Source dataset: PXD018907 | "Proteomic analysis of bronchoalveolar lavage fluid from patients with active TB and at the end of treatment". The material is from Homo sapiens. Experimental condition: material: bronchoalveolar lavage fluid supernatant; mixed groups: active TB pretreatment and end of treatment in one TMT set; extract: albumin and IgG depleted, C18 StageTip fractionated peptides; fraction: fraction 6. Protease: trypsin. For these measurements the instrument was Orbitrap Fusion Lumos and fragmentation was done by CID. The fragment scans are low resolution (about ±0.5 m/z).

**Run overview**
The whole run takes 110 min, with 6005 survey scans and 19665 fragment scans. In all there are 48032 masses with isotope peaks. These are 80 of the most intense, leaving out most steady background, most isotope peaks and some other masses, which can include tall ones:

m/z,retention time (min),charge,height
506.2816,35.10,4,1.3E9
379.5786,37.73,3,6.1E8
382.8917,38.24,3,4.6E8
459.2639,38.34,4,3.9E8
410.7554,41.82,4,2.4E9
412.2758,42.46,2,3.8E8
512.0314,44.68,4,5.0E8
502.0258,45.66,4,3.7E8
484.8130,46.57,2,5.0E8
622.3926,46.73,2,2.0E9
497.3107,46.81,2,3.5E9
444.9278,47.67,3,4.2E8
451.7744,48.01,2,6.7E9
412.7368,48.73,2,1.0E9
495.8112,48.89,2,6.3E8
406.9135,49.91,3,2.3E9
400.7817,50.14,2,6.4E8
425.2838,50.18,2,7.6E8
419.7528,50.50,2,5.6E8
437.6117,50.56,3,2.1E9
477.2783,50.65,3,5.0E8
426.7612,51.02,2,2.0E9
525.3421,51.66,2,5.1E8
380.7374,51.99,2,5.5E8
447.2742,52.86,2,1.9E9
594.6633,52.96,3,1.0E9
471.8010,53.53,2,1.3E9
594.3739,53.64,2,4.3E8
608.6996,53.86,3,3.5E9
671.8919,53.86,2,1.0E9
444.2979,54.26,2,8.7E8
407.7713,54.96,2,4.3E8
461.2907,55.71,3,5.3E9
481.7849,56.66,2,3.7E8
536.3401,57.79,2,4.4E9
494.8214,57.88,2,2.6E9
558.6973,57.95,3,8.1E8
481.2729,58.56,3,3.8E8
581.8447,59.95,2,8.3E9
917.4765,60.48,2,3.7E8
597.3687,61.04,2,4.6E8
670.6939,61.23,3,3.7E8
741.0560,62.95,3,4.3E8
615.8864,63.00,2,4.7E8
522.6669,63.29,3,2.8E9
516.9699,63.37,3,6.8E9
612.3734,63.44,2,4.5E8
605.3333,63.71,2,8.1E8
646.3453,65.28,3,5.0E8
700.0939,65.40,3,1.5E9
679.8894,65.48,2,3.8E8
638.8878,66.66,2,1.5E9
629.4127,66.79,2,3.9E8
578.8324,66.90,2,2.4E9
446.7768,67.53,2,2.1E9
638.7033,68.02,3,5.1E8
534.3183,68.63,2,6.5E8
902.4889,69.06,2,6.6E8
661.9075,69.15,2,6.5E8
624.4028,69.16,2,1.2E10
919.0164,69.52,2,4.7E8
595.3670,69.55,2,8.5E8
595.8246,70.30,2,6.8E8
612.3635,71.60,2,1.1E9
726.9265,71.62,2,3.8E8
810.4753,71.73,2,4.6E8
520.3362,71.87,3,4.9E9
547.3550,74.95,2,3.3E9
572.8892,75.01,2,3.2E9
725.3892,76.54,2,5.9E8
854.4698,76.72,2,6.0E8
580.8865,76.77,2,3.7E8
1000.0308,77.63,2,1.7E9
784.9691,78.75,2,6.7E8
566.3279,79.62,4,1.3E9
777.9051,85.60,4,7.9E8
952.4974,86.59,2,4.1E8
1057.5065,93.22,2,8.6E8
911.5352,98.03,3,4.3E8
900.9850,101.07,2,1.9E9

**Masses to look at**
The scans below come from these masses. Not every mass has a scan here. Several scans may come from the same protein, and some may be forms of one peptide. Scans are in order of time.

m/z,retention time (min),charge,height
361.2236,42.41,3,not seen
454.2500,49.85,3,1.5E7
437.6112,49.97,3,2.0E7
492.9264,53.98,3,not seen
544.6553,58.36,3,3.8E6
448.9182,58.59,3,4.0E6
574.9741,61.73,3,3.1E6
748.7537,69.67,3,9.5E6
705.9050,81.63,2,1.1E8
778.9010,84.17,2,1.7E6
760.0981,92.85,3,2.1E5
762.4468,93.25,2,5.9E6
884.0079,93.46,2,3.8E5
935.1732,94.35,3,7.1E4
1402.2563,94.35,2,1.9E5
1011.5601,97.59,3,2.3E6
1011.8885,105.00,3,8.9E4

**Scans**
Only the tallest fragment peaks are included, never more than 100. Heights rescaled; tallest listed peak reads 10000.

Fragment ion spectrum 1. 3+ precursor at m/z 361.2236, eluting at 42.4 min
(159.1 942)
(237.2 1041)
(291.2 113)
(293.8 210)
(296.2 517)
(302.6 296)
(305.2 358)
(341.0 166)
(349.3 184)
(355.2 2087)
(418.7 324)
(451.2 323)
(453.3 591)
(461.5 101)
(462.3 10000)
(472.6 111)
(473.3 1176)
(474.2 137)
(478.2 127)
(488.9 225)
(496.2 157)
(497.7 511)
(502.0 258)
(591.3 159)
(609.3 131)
ID: SASLHLPK[+229.1629] (firm, 99%)
Marked peaks:
mz,ion
473.3,y2 +PK[+229.1629]
237.2,y2++
293.8,y3++ +L
418.7,y5++ +LH
462.3,y6++ +S
497.7,y7++ +A
159.1,b2 +SA
496.2,b5 +SLH
609.3,b6 +L
305.2,b6++
453.3,y6-H2O++
488.9,y7-H2O++
296.2,b6-H2O++
355.2,p-H2O+++
474.2,y2 13C

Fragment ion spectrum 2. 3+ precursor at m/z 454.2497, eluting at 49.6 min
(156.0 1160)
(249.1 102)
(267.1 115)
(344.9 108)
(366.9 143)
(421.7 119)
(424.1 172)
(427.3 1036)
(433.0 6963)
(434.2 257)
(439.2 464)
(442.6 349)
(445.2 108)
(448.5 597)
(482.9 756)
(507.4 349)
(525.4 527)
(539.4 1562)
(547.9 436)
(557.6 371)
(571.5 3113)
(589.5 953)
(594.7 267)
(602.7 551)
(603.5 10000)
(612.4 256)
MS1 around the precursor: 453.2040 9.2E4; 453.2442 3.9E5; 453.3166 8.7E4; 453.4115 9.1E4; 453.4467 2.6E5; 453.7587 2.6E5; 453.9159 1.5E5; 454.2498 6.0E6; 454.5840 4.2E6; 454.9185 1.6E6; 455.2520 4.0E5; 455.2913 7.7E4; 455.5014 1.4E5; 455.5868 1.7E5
ID: [+229.1629]-RLGM[+15.9949]FNIQH (tentative, 40%)
Marked peaks:
mz,ion
156.0,y1 +H
482.9,b6++
603.5,b8++ +IQ
539.4,b7++ or b3-NH3
448.5,p-H2O+++

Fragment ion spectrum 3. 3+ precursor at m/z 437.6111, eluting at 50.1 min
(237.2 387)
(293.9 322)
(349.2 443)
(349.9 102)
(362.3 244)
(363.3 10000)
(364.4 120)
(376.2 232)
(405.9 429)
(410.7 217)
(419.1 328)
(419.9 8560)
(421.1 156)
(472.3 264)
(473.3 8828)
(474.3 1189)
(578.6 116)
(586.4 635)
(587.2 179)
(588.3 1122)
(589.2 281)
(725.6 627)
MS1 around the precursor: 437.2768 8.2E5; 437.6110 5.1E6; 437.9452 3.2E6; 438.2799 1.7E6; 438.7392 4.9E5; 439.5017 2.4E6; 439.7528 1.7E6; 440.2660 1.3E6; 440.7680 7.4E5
Compared with scan 1, this peptide measures about 229.16 Da heavier. Shared peaks include scan 1's y2, y2++, y3++ and y5++. Shifted by that mass, divided by the ion's charge: that scan's b6++ to 419.9.
ID: [+229.1629]-SASLHLPK[+229.1629] (firm, 99%)
Marked peaks:
mz,ion
376.2,y1 +K[+229.1629]
473.3,y2 +P
237.2,y2++
586.4,y3 +L
293.9,y3++
362.3,y4++ +H
419.1,y5++ +L
588.3,b4
363.3,b5++ +H
419.9,b6++ +L
474.3,y2 13C
587.2,y3 13C
589.2,b4 13C

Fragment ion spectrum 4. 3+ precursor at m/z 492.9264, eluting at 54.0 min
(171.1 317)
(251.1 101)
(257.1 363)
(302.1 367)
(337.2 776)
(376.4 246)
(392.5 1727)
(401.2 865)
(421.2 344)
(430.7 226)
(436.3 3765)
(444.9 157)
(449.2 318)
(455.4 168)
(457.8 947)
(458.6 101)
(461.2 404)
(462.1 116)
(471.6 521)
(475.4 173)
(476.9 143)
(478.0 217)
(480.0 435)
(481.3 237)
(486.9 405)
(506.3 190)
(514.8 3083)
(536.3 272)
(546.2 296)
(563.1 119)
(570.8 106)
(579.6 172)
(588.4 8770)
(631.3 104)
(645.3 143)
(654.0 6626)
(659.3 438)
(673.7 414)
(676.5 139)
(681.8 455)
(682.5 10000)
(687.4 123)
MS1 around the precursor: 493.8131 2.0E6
ID: LGMFNIQHC[+57.0215]K[+229.1629] (firm, 99%)
Marked peaks:
mz,ion
376.4,y1 +K[+229.1629]
536.3,y2 +C[+57.0215]
337.2,y3++ +H
401.2,y4++ +Q
457.8,y5++ +I
514.8,y6++ +N
588.4,y7++ +F
392.5,y7+++
654.0,y8++ +M
436.3,y8+++
682.5,y9++ +G
171.1,b2 +LG
302.1,b3 +M
449.2,b4 +F
659.3,b6-NH3
421.2,a4

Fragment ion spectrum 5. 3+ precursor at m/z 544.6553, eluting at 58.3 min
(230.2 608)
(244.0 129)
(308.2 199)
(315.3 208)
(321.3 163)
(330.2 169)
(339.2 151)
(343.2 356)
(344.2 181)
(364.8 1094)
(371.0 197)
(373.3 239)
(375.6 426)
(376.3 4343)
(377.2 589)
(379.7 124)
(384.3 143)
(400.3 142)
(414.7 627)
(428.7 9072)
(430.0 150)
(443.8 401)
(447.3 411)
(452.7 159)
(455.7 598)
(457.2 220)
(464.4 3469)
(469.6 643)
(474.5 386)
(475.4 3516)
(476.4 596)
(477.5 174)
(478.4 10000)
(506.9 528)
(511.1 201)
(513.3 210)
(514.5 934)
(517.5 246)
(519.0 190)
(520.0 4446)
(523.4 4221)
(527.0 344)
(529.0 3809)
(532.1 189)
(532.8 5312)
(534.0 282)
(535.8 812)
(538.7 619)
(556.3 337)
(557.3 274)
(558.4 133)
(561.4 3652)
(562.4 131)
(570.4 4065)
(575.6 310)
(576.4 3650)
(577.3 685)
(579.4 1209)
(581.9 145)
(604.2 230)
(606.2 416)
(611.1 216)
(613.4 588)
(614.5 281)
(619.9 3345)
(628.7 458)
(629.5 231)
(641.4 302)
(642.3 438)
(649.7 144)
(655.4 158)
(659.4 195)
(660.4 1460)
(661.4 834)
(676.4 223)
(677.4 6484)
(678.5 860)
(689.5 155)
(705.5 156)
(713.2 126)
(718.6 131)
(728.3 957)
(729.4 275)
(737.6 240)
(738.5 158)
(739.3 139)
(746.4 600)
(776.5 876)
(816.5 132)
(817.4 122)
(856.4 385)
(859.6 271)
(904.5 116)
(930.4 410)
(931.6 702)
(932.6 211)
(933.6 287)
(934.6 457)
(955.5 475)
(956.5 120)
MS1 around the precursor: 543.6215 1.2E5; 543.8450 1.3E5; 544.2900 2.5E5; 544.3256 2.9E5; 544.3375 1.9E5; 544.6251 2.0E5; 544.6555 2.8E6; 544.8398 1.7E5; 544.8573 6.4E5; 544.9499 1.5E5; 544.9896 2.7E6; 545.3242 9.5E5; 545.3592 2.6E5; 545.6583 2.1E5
ID: [+229.1629]-FHVDQVTTVK[+229.1629] (firm, 99%)
Marked peaks:
mz,ion
376.3,y1 +K[+229.1629]
475.4,y2 +V
576.4,y3 +T
677.4,y4 +T
776.5,y5 +V
613.4,b3 +[+229.1629]-FHV
728.3,b4 +D
364.8,b4++
856.4,b5 +Q
428.7,b5++
955.5,b6 +V
478.4,b6++
529.0,b7++ +T
579.4,b8++ +T
660.4,y4-NH3
520.0,b7-H2O++
570.4,b8-H2O++
476.4,y2 13C
577.3,y3 13C
614.5,b3 13C
661.4,y4-NH3 13C
678.5,y4 13C
729.4,b4 13C
956.5,b6 13C

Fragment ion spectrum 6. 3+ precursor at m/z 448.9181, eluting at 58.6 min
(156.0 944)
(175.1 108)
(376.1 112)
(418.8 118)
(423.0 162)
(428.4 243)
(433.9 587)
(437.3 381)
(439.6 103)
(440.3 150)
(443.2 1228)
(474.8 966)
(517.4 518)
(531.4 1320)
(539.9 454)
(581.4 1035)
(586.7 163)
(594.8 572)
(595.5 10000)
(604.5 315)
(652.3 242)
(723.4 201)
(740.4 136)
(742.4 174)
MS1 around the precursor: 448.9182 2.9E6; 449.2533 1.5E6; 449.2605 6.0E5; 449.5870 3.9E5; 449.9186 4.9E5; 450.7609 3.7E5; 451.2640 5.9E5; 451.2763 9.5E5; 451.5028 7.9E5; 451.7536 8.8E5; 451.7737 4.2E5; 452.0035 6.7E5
ID: [+229.1629]-RLGMFNIQH (tentative, 40%)
Marked peaks:
mz,ion
156.0,y1 +H
474.8,b6++
531.4,b7++ +I
595.5,b8++ +Q
443.2,p-H2O+++

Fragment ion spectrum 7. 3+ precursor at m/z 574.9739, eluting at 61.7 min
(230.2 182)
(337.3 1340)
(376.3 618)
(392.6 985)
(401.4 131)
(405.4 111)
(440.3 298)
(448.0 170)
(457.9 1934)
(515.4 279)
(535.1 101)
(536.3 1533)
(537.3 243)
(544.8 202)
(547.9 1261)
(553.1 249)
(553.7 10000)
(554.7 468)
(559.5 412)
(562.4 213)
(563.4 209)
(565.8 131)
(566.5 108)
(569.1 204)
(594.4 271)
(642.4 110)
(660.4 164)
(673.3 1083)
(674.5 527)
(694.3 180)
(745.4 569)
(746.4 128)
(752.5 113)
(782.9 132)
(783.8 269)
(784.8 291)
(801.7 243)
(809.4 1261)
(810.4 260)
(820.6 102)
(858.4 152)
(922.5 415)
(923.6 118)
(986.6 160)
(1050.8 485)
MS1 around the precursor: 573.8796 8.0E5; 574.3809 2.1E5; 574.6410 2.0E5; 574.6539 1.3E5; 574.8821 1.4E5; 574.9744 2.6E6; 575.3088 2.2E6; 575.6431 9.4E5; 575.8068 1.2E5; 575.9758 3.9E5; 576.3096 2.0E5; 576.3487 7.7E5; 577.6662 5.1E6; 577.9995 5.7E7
Against scan 4, this peptide measures about 246.14 Da heavier. Shared peaks include scan 4's y1, y2, y3++ and y5++.
ID: [+229.1629]-LGM[+15.9949]FN[+0.9840]IQHC[+57.0215]K[+229.1629] (firm, 98%)
Marked peaks:
mz,ion
376.3,y1 +K[+229.1629]
536.3,y2 +C[+57.0215]
673.3,y3 +H
337.3,y3++
457.9,y5++ +IQ
515.4,y6++ +N[+0.9840]
809.4,b5
922.5,b6 +I
594.4,b8++ +QH
569.1,p-H2O+++
537.3,y2 13C
810.4,b5 13C
923.6,b6 13C

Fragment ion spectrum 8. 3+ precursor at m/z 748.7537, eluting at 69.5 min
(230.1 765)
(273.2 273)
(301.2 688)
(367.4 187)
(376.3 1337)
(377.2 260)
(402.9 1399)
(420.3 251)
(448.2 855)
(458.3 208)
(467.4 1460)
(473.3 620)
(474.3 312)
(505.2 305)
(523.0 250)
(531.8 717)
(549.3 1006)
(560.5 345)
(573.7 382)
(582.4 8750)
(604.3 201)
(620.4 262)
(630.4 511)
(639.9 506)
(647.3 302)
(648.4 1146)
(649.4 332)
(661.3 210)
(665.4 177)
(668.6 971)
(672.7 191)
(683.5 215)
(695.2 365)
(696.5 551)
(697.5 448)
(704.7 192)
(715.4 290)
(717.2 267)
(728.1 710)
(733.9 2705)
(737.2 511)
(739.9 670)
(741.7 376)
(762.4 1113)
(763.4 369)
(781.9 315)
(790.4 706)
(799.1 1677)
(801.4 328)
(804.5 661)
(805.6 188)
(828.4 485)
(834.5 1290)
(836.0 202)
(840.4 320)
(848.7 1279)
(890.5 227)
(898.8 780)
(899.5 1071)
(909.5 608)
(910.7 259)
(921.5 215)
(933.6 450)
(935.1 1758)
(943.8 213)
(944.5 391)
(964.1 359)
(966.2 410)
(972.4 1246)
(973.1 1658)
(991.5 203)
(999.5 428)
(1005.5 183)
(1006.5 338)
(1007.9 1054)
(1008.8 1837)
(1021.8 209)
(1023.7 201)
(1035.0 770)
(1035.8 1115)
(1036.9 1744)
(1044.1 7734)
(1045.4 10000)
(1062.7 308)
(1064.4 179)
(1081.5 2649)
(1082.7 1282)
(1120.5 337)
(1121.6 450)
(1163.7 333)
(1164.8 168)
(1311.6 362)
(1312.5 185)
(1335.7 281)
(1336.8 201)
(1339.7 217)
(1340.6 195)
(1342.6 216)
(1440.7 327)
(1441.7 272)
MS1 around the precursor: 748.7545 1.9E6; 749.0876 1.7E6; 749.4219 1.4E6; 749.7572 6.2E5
ID: [+229.1629]-AFTVNFGDTEEAK[+229.1629]K[+229.1629] (firm, 99%)
Marked peaks:
mz,ion
376.3,y1 +K[+229.1629]
804.5,y3 +AK[+229.1629]
402.9,y3++
933.6,y4 +E
467.4,y4++
1062.7,y5 +E
1163.7,y6 +T
582.4,y6++
639.9,y7++ +D
1335.7,y8 +G
668.6,y8++
799.1,y10++ +NF
848.7,y11++ +V
899.5,y12++ +T
972.4,y13++ +F
301.2,b1 +[+229.1629]-A
448.2,b2 +F
549.3,b3 +T
648.4,b4 +V
762.4,b5 +N
909.5,b6 +F
1081.5,b8 +GD
1311.6,b10 +TE
1440.7,b11 +E
935.1,b13++ +AK[+229.1629]
630.4,b4-H2O
273.2,a1
420.3,a2
620.4,a4
377.2,y1 13C
649.4,b4 13C
763.4,b5 13C
805.6,y3 13C
910.7,b6 13C
1082.7,b8 13C
1164.8,y6 13C
1312.5,b10 13C
1336.8,y8 13C
1441.7,b11 13C

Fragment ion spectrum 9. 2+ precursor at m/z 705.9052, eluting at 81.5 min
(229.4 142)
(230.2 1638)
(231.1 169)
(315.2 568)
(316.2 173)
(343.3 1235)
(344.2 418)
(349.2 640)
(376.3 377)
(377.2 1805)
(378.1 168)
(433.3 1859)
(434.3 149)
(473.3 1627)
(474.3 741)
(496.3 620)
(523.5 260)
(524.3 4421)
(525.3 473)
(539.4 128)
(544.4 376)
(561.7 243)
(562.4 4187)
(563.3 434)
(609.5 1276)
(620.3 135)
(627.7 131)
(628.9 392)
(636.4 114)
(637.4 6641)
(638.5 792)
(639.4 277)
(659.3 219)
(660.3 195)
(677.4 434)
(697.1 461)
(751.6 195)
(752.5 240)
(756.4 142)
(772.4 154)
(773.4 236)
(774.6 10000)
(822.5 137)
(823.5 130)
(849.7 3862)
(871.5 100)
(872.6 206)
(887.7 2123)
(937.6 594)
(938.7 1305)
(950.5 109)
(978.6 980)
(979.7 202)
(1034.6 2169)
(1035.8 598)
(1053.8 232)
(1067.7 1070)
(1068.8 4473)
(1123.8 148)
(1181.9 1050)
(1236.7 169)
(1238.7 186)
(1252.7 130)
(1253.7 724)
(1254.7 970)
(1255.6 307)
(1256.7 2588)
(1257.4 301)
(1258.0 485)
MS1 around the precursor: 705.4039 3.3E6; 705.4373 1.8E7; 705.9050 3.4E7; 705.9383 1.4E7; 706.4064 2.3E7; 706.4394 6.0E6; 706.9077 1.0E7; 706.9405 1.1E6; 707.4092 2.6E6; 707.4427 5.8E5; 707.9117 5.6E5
ID: [+229.1629]-FFLPDEGK[+229.1629] (firm, 99%)
Marked peaks:
mz,ion
376.3,y1 +K[+229.1629]
433.3,y2 +G
562.4,y3 +E
677.4,y4 +D
774.6,y5 +P
887.7,y6 +L
1034.6,y7 +F
377.2,b1 +[+229.1629]-F
524.3,b2 +F
637.4,b3 +L
849.7,b5 +PD
978.6,b6 +E
544.4,y3-H2O
349.2,a1
496.3,a2
609.5,a3
697.1,p-H2O++
378.1,b1 13C
434.3,y2 13C
525.3,b2 13C
563.3,y3 13C
638.5,b3 13C
979.7,b6 13C
1035.8,y7 13C

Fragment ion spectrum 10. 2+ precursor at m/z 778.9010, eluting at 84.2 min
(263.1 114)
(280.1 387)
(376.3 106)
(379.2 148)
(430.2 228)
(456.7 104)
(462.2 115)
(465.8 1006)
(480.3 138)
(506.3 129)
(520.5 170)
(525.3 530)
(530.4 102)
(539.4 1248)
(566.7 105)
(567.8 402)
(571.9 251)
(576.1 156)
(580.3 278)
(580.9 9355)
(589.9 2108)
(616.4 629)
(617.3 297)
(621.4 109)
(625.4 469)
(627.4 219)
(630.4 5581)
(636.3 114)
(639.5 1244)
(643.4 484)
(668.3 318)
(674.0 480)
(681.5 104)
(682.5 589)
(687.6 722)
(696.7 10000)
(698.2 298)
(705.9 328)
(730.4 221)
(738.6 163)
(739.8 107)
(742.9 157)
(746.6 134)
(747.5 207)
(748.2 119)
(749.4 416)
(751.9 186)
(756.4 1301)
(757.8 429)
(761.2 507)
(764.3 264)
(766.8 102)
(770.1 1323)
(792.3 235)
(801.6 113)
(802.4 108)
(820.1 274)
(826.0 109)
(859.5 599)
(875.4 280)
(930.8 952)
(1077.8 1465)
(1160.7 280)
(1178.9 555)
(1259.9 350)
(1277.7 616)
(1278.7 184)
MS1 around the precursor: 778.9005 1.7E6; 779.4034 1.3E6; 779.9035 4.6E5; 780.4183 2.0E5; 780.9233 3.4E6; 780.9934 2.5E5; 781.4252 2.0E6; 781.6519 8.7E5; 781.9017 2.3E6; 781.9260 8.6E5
ID: [+229.1629]-LYHSEAFTVNF (firm, 99%)
Marked peaks:
mz,ion
280.1,y2 +NF
627.4,y5 +FTV
643.4,b3 +[+229.1629]-LYH
730.4,b4 +S
859.5,b5 +E
930.8,b6 +A
465.8,b6++
1077.8,b7 +F
539.4,b7++
1178.9,b8 +T
589.9,b8++
1277.7,b9 +V
639.5,b9++
696.7,b10++ +N
625.4,b3-H2O
1160.7,b8-H2O
580.9,b8-H2O++
1259.9,b9-H2O
630.4,b9-H2O++
770.1,p-H2O++
1278.7,b9 13C

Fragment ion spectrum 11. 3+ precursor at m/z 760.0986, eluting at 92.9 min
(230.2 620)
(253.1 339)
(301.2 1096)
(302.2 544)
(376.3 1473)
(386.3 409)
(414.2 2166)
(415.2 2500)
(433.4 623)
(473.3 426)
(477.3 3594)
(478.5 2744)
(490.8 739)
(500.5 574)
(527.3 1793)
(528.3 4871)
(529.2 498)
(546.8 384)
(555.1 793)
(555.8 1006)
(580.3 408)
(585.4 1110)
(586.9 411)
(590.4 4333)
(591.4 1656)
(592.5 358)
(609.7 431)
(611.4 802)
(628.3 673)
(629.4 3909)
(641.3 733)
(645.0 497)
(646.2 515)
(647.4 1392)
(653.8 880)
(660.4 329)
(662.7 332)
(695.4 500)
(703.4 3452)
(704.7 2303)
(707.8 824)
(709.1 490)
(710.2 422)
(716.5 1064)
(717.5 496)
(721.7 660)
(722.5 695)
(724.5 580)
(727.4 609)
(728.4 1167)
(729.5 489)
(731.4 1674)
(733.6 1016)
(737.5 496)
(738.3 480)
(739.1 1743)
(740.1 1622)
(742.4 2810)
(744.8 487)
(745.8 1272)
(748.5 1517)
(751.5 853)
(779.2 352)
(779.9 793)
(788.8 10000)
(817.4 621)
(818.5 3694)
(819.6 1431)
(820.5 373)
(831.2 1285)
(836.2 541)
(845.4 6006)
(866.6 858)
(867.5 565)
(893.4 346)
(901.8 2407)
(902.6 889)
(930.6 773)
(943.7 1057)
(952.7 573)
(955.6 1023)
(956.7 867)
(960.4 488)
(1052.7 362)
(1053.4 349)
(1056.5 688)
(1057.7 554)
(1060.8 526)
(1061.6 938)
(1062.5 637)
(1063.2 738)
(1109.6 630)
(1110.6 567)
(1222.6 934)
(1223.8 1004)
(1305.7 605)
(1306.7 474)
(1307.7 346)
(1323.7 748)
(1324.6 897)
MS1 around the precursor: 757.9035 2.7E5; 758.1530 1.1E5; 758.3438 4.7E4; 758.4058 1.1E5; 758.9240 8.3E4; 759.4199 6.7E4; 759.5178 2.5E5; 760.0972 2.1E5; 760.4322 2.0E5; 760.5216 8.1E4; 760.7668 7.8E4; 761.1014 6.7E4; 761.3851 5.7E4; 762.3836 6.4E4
ID: [+229.1629]-LQH[+15.9949]LENELTHDIITK[+229.1629] (tentative, 55%)
Marked peaks:
mz,ion
376.3,y1 +K[+229.1629]
477.3,y2 +T
590.4,y3 +I
703.4,y4 +I
818.5,y5 +D
955.6,y6 +H
1056.5,y7 +T
528.3,y7++
585.4,y8++ +L
737.5,b4
866.6,b5 +E
1109.6,b7 +NE
1222.6,b8 +L
1323.7,b9 +T
731.4,b10++ +H
788.8,b11++ +D
845.4,b12++ +I
901.8,b13++ +I
1305.7,b9-H2O
591.4,y3 13C
819.6,y5 13C
867.5,b5 13C

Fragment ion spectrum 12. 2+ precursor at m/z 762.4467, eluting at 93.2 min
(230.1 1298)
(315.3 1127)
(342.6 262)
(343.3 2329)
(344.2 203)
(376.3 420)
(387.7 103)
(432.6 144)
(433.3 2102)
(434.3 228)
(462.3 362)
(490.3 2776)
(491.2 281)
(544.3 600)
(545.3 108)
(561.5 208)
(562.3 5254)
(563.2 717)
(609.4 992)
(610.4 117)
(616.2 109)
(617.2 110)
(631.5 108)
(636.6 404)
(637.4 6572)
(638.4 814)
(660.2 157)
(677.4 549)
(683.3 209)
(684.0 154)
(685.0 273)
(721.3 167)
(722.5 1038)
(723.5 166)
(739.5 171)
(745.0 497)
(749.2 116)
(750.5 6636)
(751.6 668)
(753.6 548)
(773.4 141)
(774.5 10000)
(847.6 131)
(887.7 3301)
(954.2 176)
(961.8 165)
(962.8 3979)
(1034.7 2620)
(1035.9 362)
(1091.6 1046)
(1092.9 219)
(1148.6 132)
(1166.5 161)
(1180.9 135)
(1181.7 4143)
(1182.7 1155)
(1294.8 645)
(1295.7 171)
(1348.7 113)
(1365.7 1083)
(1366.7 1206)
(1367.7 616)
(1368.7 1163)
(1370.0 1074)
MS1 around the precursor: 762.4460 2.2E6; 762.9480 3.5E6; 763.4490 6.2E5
Relative to scan 9, this peptide measures about 113.08 Da heavier. Recurring here: scan 9's y1, y2, y3, y4, y5, y6 and y7. Moved by the same mass: that scan's b1 to 490.3 (b2 here), b2 to 637.4 (b3 here), b3 to 750.5 (b4 here), b6 to 1091.6 (b7 here).
ID: [+229.1629]-IFFLPDEGK[+229.1629] (firm, 99%)
Marked peaks:
mz,ion
376.3,y1 +K[+229.1629]
433.3,y2 +G
562.3,y3 +E
677.4,y4 +D
774.5,y5 +P
887.7,y6 +L
1034.7,y7 +F
1181.7,y8 +F
343.3,b1 +[+229.1629]-I
490.3,b2 +F
637.4,b3 +F
750.5,b4 +L
847.6,b5 +P
1091.6,b7 +DE
544.3,y3-H2O
315.3,a1
462.3,a2
609.4,a3
722.5,a4
753.6,p-H2O++
434.3,y2 13C
491.2,b2 13C
563.2,y3 13C
638.4,b3 13C
751.6,b4 13C
1182.7,y8 13C

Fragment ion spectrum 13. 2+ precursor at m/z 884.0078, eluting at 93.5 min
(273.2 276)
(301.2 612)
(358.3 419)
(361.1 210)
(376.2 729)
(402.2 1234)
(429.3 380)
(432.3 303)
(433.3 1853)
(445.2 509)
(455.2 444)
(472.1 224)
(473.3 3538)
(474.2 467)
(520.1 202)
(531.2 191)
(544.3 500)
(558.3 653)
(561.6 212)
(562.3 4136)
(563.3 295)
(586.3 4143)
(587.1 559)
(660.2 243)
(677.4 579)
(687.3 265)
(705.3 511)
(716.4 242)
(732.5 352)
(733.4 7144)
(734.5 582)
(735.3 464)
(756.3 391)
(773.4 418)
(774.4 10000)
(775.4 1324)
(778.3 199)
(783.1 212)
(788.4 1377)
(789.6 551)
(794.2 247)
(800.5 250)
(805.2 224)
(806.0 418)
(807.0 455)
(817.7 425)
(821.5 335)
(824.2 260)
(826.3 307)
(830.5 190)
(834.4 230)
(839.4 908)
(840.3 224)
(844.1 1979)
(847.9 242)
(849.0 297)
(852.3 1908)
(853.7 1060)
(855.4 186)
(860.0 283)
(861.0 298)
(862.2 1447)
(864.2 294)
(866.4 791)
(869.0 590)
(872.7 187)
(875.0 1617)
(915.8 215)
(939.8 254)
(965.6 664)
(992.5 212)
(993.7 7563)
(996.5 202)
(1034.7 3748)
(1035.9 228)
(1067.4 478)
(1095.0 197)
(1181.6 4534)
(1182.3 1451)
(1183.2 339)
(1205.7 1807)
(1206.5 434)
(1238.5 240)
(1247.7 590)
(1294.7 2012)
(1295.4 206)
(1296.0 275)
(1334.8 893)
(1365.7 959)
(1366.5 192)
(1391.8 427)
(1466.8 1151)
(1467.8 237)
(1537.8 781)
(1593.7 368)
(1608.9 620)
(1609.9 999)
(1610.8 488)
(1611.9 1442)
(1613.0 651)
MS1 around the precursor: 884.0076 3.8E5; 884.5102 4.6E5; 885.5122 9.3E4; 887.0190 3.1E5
Against scan 12, this peptide measures about 243.12 Da heavier. The peaks in common include that scan's y1, y2, y3, y4, y5, y7 and y8. Moved by the same mass: that scan's b1 to 586.3 (b4 here), b2 to 733.4 (b5 here), b4 to 993.7 (b7 here), b7 to 1334.8 (b10 here).
ID: [+229.1629]-ATAIFFLPDEGK[+229.1629] (firm, 99%)
Marked peaks:
mz,ion
376.2,y1 +K[+229.1629]
433.3,y2 +G
562.3,y3 +E
677.4,y4 +D
774.4,y5 +P
1034.7,y7 +FL
1181.6,y8 +F
1294.7,y9 +I
1365.7,y10 +A
1466.8,y11 +T
301.2,b1 +[+229.1629]-A
402.2,b2 +T
473.3,b3 +A
586.3,b4 +I
733.4,b5 +F
993.7,b7 +FL
1205.7,b9 +PD
1334.8,b10 +E
1391.8,b11 +G
358.3,y1-H2O
544.3,y3-H2O
455.2,b3-H2O
273.2,a1
445.2,a3
558.3,a4
705.3,a5
875.0,p-H2O++
474.2,b3 13C
563.3,y3 13C
734.5,b5 13C
775.4,y5 13C
1206.5,b9 13C
1467.8,y11 13C

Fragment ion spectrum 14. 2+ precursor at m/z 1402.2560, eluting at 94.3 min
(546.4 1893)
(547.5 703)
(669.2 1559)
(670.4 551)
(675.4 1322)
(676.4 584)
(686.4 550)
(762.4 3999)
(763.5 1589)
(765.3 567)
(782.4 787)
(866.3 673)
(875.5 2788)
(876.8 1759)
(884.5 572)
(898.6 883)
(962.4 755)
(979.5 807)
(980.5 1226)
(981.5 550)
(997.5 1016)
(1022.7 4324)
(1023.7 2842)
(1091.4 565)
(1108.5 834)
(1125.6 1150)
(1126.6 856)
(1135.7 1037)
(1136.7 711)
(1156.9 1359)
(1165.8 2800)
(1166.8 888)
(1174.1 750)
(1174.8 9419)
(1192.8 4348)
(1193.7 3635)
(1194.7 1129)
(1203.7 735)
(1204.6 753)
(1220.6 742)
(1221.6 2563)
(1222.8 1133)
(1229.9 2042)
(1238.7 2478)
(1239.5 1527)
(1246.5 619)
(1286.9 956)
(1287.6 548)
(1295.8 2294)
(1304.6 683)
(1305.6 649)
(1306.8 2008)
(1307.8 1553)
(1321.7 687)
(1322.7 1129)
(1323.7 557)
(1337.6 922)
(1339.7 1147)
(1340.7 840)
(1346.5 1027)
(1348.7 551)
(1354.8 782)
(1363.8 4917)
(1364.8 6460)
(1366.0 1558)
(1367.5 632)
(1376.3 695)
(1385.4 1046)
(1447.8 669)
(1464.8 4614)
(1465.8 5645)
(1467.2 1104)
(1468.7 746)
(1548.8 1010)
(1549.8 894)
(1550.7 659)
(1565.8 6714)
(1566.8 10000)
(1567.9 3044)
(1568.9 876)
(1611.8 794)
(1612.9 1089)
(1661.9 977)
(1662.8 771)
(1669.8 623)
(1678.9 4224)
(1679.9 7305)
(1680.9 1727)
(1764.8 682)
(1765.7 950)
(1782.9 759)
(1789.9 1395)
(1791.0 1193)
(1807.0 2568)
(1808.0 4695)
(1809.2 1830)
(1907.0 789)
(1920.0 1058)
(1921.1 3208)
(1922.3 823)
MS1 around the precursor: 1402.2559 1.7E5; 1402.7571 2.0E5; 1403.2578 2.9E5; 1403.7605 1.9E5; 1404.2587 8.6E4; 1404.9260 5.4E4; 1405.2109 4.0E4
ID: TLNQPDSQLQLTTGNGLFLSEGLK[+229.1629] (firm, 99%)
Marked peaks:
mz,ion
546.4,y3 +GLK[+229.1629]
675.4,y4 +E
762.4,y5 +S
875.5,y6 +L
1022.7,y7 +F
1135.7,y8 +L
1192.8,y9 +G
1306.8,y10 +N
1363.8,y11 +G
1464.8,y12 +T
1565.8,y13 +T
1678.9,y14 +L
1807.0,y15 +Q
1920.0,y16 +L
1174.1,y20++
669.2,b6
884.5,b8 +SQ
997.5,b9 +L
1125.6,b10 +Q
1238.7,b11 +L
1339.7,b12 +T
1611.8,b15 +TGN
1447.8,y12-NH3
1661.9,y14-NH3
866.3,b8-H2O
979.5,b9-H2O
980.5,b9-NH3
1108.5,b10-NH3
1220.6,b11-H2O
1221.6,b11-NH3
1321.7,b12-H2O
1322.7,b12-NH3
1764.8,b17-NH3
547.5,y3 13C
670.4,b6 13C
676.4,y4 13C
763.5,y5 13C
981.5,b9-NH3 13C
1023.7,y7 13C
1126.6,b10 13C
1136.7,y8 13C
1193.7,y9 13C
1222.8,b11-NH3 13C
1239.5,b11 13C
1307.8,y10 13C
1323.7,b12-NH3 13C
1340.7,b12 13C
1662.8,y14-NH3 13C

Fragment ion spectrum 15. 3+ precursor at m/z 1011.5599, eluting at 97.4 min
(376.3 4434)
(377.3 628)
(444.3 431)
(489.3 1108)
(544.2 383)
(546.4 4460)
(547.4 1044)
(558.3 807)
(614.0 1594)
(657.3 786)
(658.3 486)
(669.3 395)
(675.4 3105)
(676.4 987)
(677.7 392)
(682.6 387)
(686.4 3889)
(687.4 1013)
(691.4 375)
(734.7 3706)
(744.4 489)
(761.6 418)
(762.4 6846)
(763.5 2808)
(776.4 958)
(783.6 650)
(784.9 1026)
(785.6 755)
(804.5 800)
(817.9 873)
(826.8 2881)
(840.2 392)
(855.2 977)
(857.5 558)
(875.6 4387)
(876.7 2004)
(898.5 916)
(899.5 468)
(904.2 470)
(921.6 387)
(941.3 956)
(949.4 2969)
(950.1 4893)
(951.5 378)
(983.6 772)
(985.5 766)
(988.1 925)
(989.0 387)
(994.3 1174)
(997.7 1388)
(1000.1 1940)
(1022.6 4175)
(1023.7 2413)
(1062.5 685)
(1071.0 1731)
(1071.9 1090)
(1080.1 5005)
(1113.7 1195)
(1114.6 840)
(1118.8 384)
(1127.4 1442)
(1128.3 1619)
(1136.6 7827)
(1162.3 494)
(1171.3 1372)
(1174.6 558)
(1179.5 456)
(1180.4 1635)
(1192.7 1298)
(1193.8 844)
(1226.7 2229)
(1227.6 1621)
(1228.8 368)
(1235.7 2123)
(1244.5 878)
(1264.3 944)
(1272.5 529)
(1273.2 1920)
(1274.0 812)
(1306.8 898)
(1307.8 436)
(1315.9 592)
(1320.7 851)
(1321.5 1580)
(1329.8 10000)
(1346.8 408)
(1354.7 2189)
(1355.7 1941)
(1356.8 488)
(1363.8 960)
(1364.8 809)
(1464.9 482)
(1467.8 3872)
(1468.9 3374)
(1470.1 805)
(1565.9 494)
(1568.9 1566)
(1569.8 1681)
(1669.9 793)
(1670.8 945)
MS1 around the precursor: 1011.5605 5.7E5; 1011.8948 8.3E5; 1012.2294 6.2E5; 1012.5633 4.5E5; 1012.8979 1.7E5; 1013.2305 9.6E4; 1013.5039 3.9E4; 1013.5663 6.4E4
Relative to scan 14, the neutral mass is about 229.16 Da heavier. The peaks in common include scan 14's y5, y6, y7, y9, y10, y11, y12 and y13. Moved by the same mass: scan 14's b6 to 898.5, b8 to 1113.7, b9 to 1226.7, b10 to 1354.7, b11 to 1467.8.
ID: [+229.1629]-TLNQPDSQLQLTTGNGLFLSEGLK[+229.1629] (firm, 99%)
Marked peaks:
mz,ion
376.3,y1 +K[+229.1629]
489.3,y2 +L
546.4,y3 +G
675.4,y4 +E
762.4,y5 +S
875.6,y6 +L
1022.6,y7 +F
1192.7,y9 +GL
1306.8,y10 +N
1363.8,y11 +G
682.6,y11++
1464.9,y12 +T
1565.9,y13 +T
840.2,y14++ +L
904.2,y15++ +Q
444.3,b2 +[+229.1629]-TL
558.3,b3 +N
686.4,b4 +Q
898.5,b6 +PD
985.5,b7 +S
1113.7,b8 +Q
1226.7,b9 +L
1354.7,b10 +Q
1467.8,b11 +L
1568.9,b12 +T
784.9,b12++
1669.9,b13 +T
949.4,b16++ +GNG
1136.6,b19++ +LFL
1244.5,b21++ +SE
657.3,y4-H2O
744.4,y5-H2O
857.5,y6-H2O
1118.8,y8-NH3
1346.8,y11-NH3
951.5,y16-H2O++
669.3,b4-NH3
855.2,b14-H2O++
377.3,y1 13C
547.4,y3 13C
676.4,y4 13C
687.4,b4 13C
763.5,y5 13C
876.7,y6 13C
899.5,b6 13C
1023.7,y7 13C
1114.6,b8 13C
1193.8,y9 13C
1227.6,b9 13C
1307.8,y10 13C
1355.7,b10 13C
1364.8,y11 13C
1468.9,b11 13C
1569.8,b12 13C
1670.8,b13 13C

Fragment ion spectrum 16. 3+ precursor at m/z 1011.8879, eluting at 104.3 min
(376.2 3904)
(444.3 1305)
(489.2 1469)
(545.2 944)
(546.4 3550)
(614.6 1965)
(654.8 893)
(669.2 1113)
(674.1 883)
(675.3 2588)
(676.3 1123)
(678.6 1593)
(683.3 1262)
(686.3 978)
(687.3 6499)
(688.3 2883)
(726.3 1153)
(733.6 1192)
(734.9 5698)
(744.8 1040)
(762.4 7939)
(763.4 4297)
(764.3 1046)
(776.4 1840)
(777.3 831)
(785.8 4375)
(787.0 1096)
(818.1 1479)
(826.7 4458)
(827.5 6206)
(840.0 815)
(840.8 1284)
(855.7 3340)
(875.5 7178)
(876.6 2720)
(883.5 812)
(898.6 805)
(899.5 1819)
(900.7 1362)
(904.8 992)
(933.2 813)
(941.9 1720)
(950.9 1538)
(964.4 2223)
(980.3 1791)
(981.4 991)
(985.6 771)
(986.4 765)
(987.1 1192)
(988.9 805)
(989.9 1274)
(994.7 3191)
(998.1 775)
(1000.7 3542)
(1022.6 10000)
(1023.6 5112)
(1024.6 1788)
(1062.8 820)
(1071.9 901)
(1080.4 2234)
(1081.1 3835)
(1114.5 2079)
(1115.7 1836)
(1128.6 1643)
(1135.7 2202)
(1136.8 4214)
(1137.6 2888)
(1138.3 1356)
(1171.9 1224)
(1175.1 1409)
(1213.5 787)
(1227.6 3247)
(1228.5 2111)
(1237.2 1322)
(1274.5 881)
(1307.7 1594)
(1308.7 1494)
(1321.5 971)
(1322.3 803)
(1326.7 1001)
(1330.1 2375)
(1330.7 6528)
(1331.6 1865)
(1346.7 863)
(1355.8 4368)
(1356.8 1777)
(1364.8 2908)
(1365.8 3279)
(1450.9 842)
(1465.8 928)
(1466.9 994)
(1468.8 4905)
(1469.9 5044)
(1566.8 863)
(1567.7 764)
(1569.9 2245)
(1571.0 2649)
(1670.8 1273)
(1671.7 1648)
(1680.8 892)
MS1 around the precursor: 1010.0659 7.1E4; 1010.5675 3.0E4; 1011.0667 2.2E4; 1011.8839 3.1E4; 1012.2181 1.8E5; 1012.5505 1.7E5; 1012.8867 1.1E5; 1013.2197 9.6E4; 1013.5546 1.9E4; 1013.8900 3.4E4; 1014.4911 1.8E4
Compared with scan 15, this peptide measures about 0.98 Da heavier. The peaks in common include that scan's y1, y2, y3, y4, y5, y6, y7 and y14++.
ID: [+229.1629]-TLN[+0.9840]QPDSQLQLTTGNGLFLSEGLK[+229.1629] (fair, 70%); or [+229.1629]-TLNQ[+0.9840]PDSQLQLTTGNGLFLSEGLK[+229.1629] (speculative, 20%)
The doubt is over which residue is modified.
Marked peaks (first sequence):
mz,ion
376.2,y1 +K[+229.1629]
489.2,y2 +L
546.4,y3 +G
675.3,y4 +E
762.4,y5 +S
875.5,y6 +L
1022.6,y7 +F
1135.7,y8 +L
840.0,y14++
444.3,b2 +[+229.1629]-TL
687.3,b4 +N[+0.9840]Q
899.5,b6 +PD
1114.5,b8 +SQ
1227.6,b9 +L
1355.8,b10 +Q
1468.8,b11 +L
734.9,b11++
1569.9,b12 +T
785.8,b12++
1670.8,b13 +T
1136.8,b19++
776.4,b12-H2O++
676.3,y4 13C
688.3,b4 13C
763.4,y5 13C
876.6,y6 13C
1023.6,y7 13C
1115.7,b8 13C
1228.5,b9 13C
1356.8,b10 13C
1469.9,b11 13C
1571.0,b12 13C

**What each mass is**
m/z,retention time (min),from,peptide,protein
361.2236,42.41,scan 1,SASLHLPK[+229.1629],SERPINA1
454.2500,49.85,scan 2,[+229.1629]-RLGM[+15.9949]FNIQH (only a guess),"SERPINA1, if the peptide is right"
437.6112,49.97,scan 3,[+229.1629]-SASLHLPK[+229.1629],SERPINA1
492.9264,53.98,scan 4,LGMFNIQHC[+57.0215]K[+229.1629],SERPINA1
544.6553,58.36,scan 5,[+229.1629]-FHVDQVTTVK[+229.1629],SERPINA1
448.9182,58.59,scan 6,[+229.1629]-RLGMFNIQH (only a guess),"SERPINA1, if the peptide is right"
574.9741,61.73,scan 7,[+229.1629]-LGM[+15.9949]FN[+0.9840]IQHC[+57.0215]K[+229.1629],SERPINA1
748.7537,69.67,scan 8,[+229.1629]-AFTVNFGDTEEAK[+229.1629]K[+229.1629],SERPINA1
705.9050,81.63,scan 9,[+229.1629]-FFLPDEGK[+229.1629],SERPINA1
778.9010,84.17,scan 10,[+229.1629]-LYHSEAFTVNF,SERPINA1
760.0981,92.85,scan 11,[+229.1629]-LQH[+15.9949]LENELTHDIITK[+229.1629] (uncertain),"SERPINA1, if the peptide is right"
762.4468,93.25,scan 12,[+229.1629]-IFFLPDEGK[+229.1629],SERPINA1
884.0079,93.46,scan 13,[+229.1629]-ATAIFFLPDEGK[+229.1629],SERPINA1
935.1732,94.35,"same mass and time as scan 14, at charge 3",TLNQPDSQLQLTTGNGLFLSEGLK[+229.1629],SERPINA1
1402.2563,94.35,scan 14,TLNQPDSQLQLTTGNGLFLSEGLK[+229.1629],SERPINA1
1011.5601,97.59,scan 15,[+229.1629]-TLNQPDSQLQLTTGNGLFLSEGLK[+229.1629],SERPINA1
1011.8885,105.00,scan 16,[+229.1629]-TLN[+0.9840]QPDSQLQLTTGNGLFLSEGLK[+229.1629] (site uncertain),SERPINA1

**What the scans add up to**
- Scans 1, 3, 4, 5, 7, 8, 9, 10, 12, 13, 14, 15 and 16: 9 peptides of Alpha-1-antitrypsin (SERPINA1, P01009). These scans cover residues 126-149, 161-179, 232-241, 248-257, 272-283 and 307-314 of its 418 residues. Scans 2, 6 and 11 may belong here too.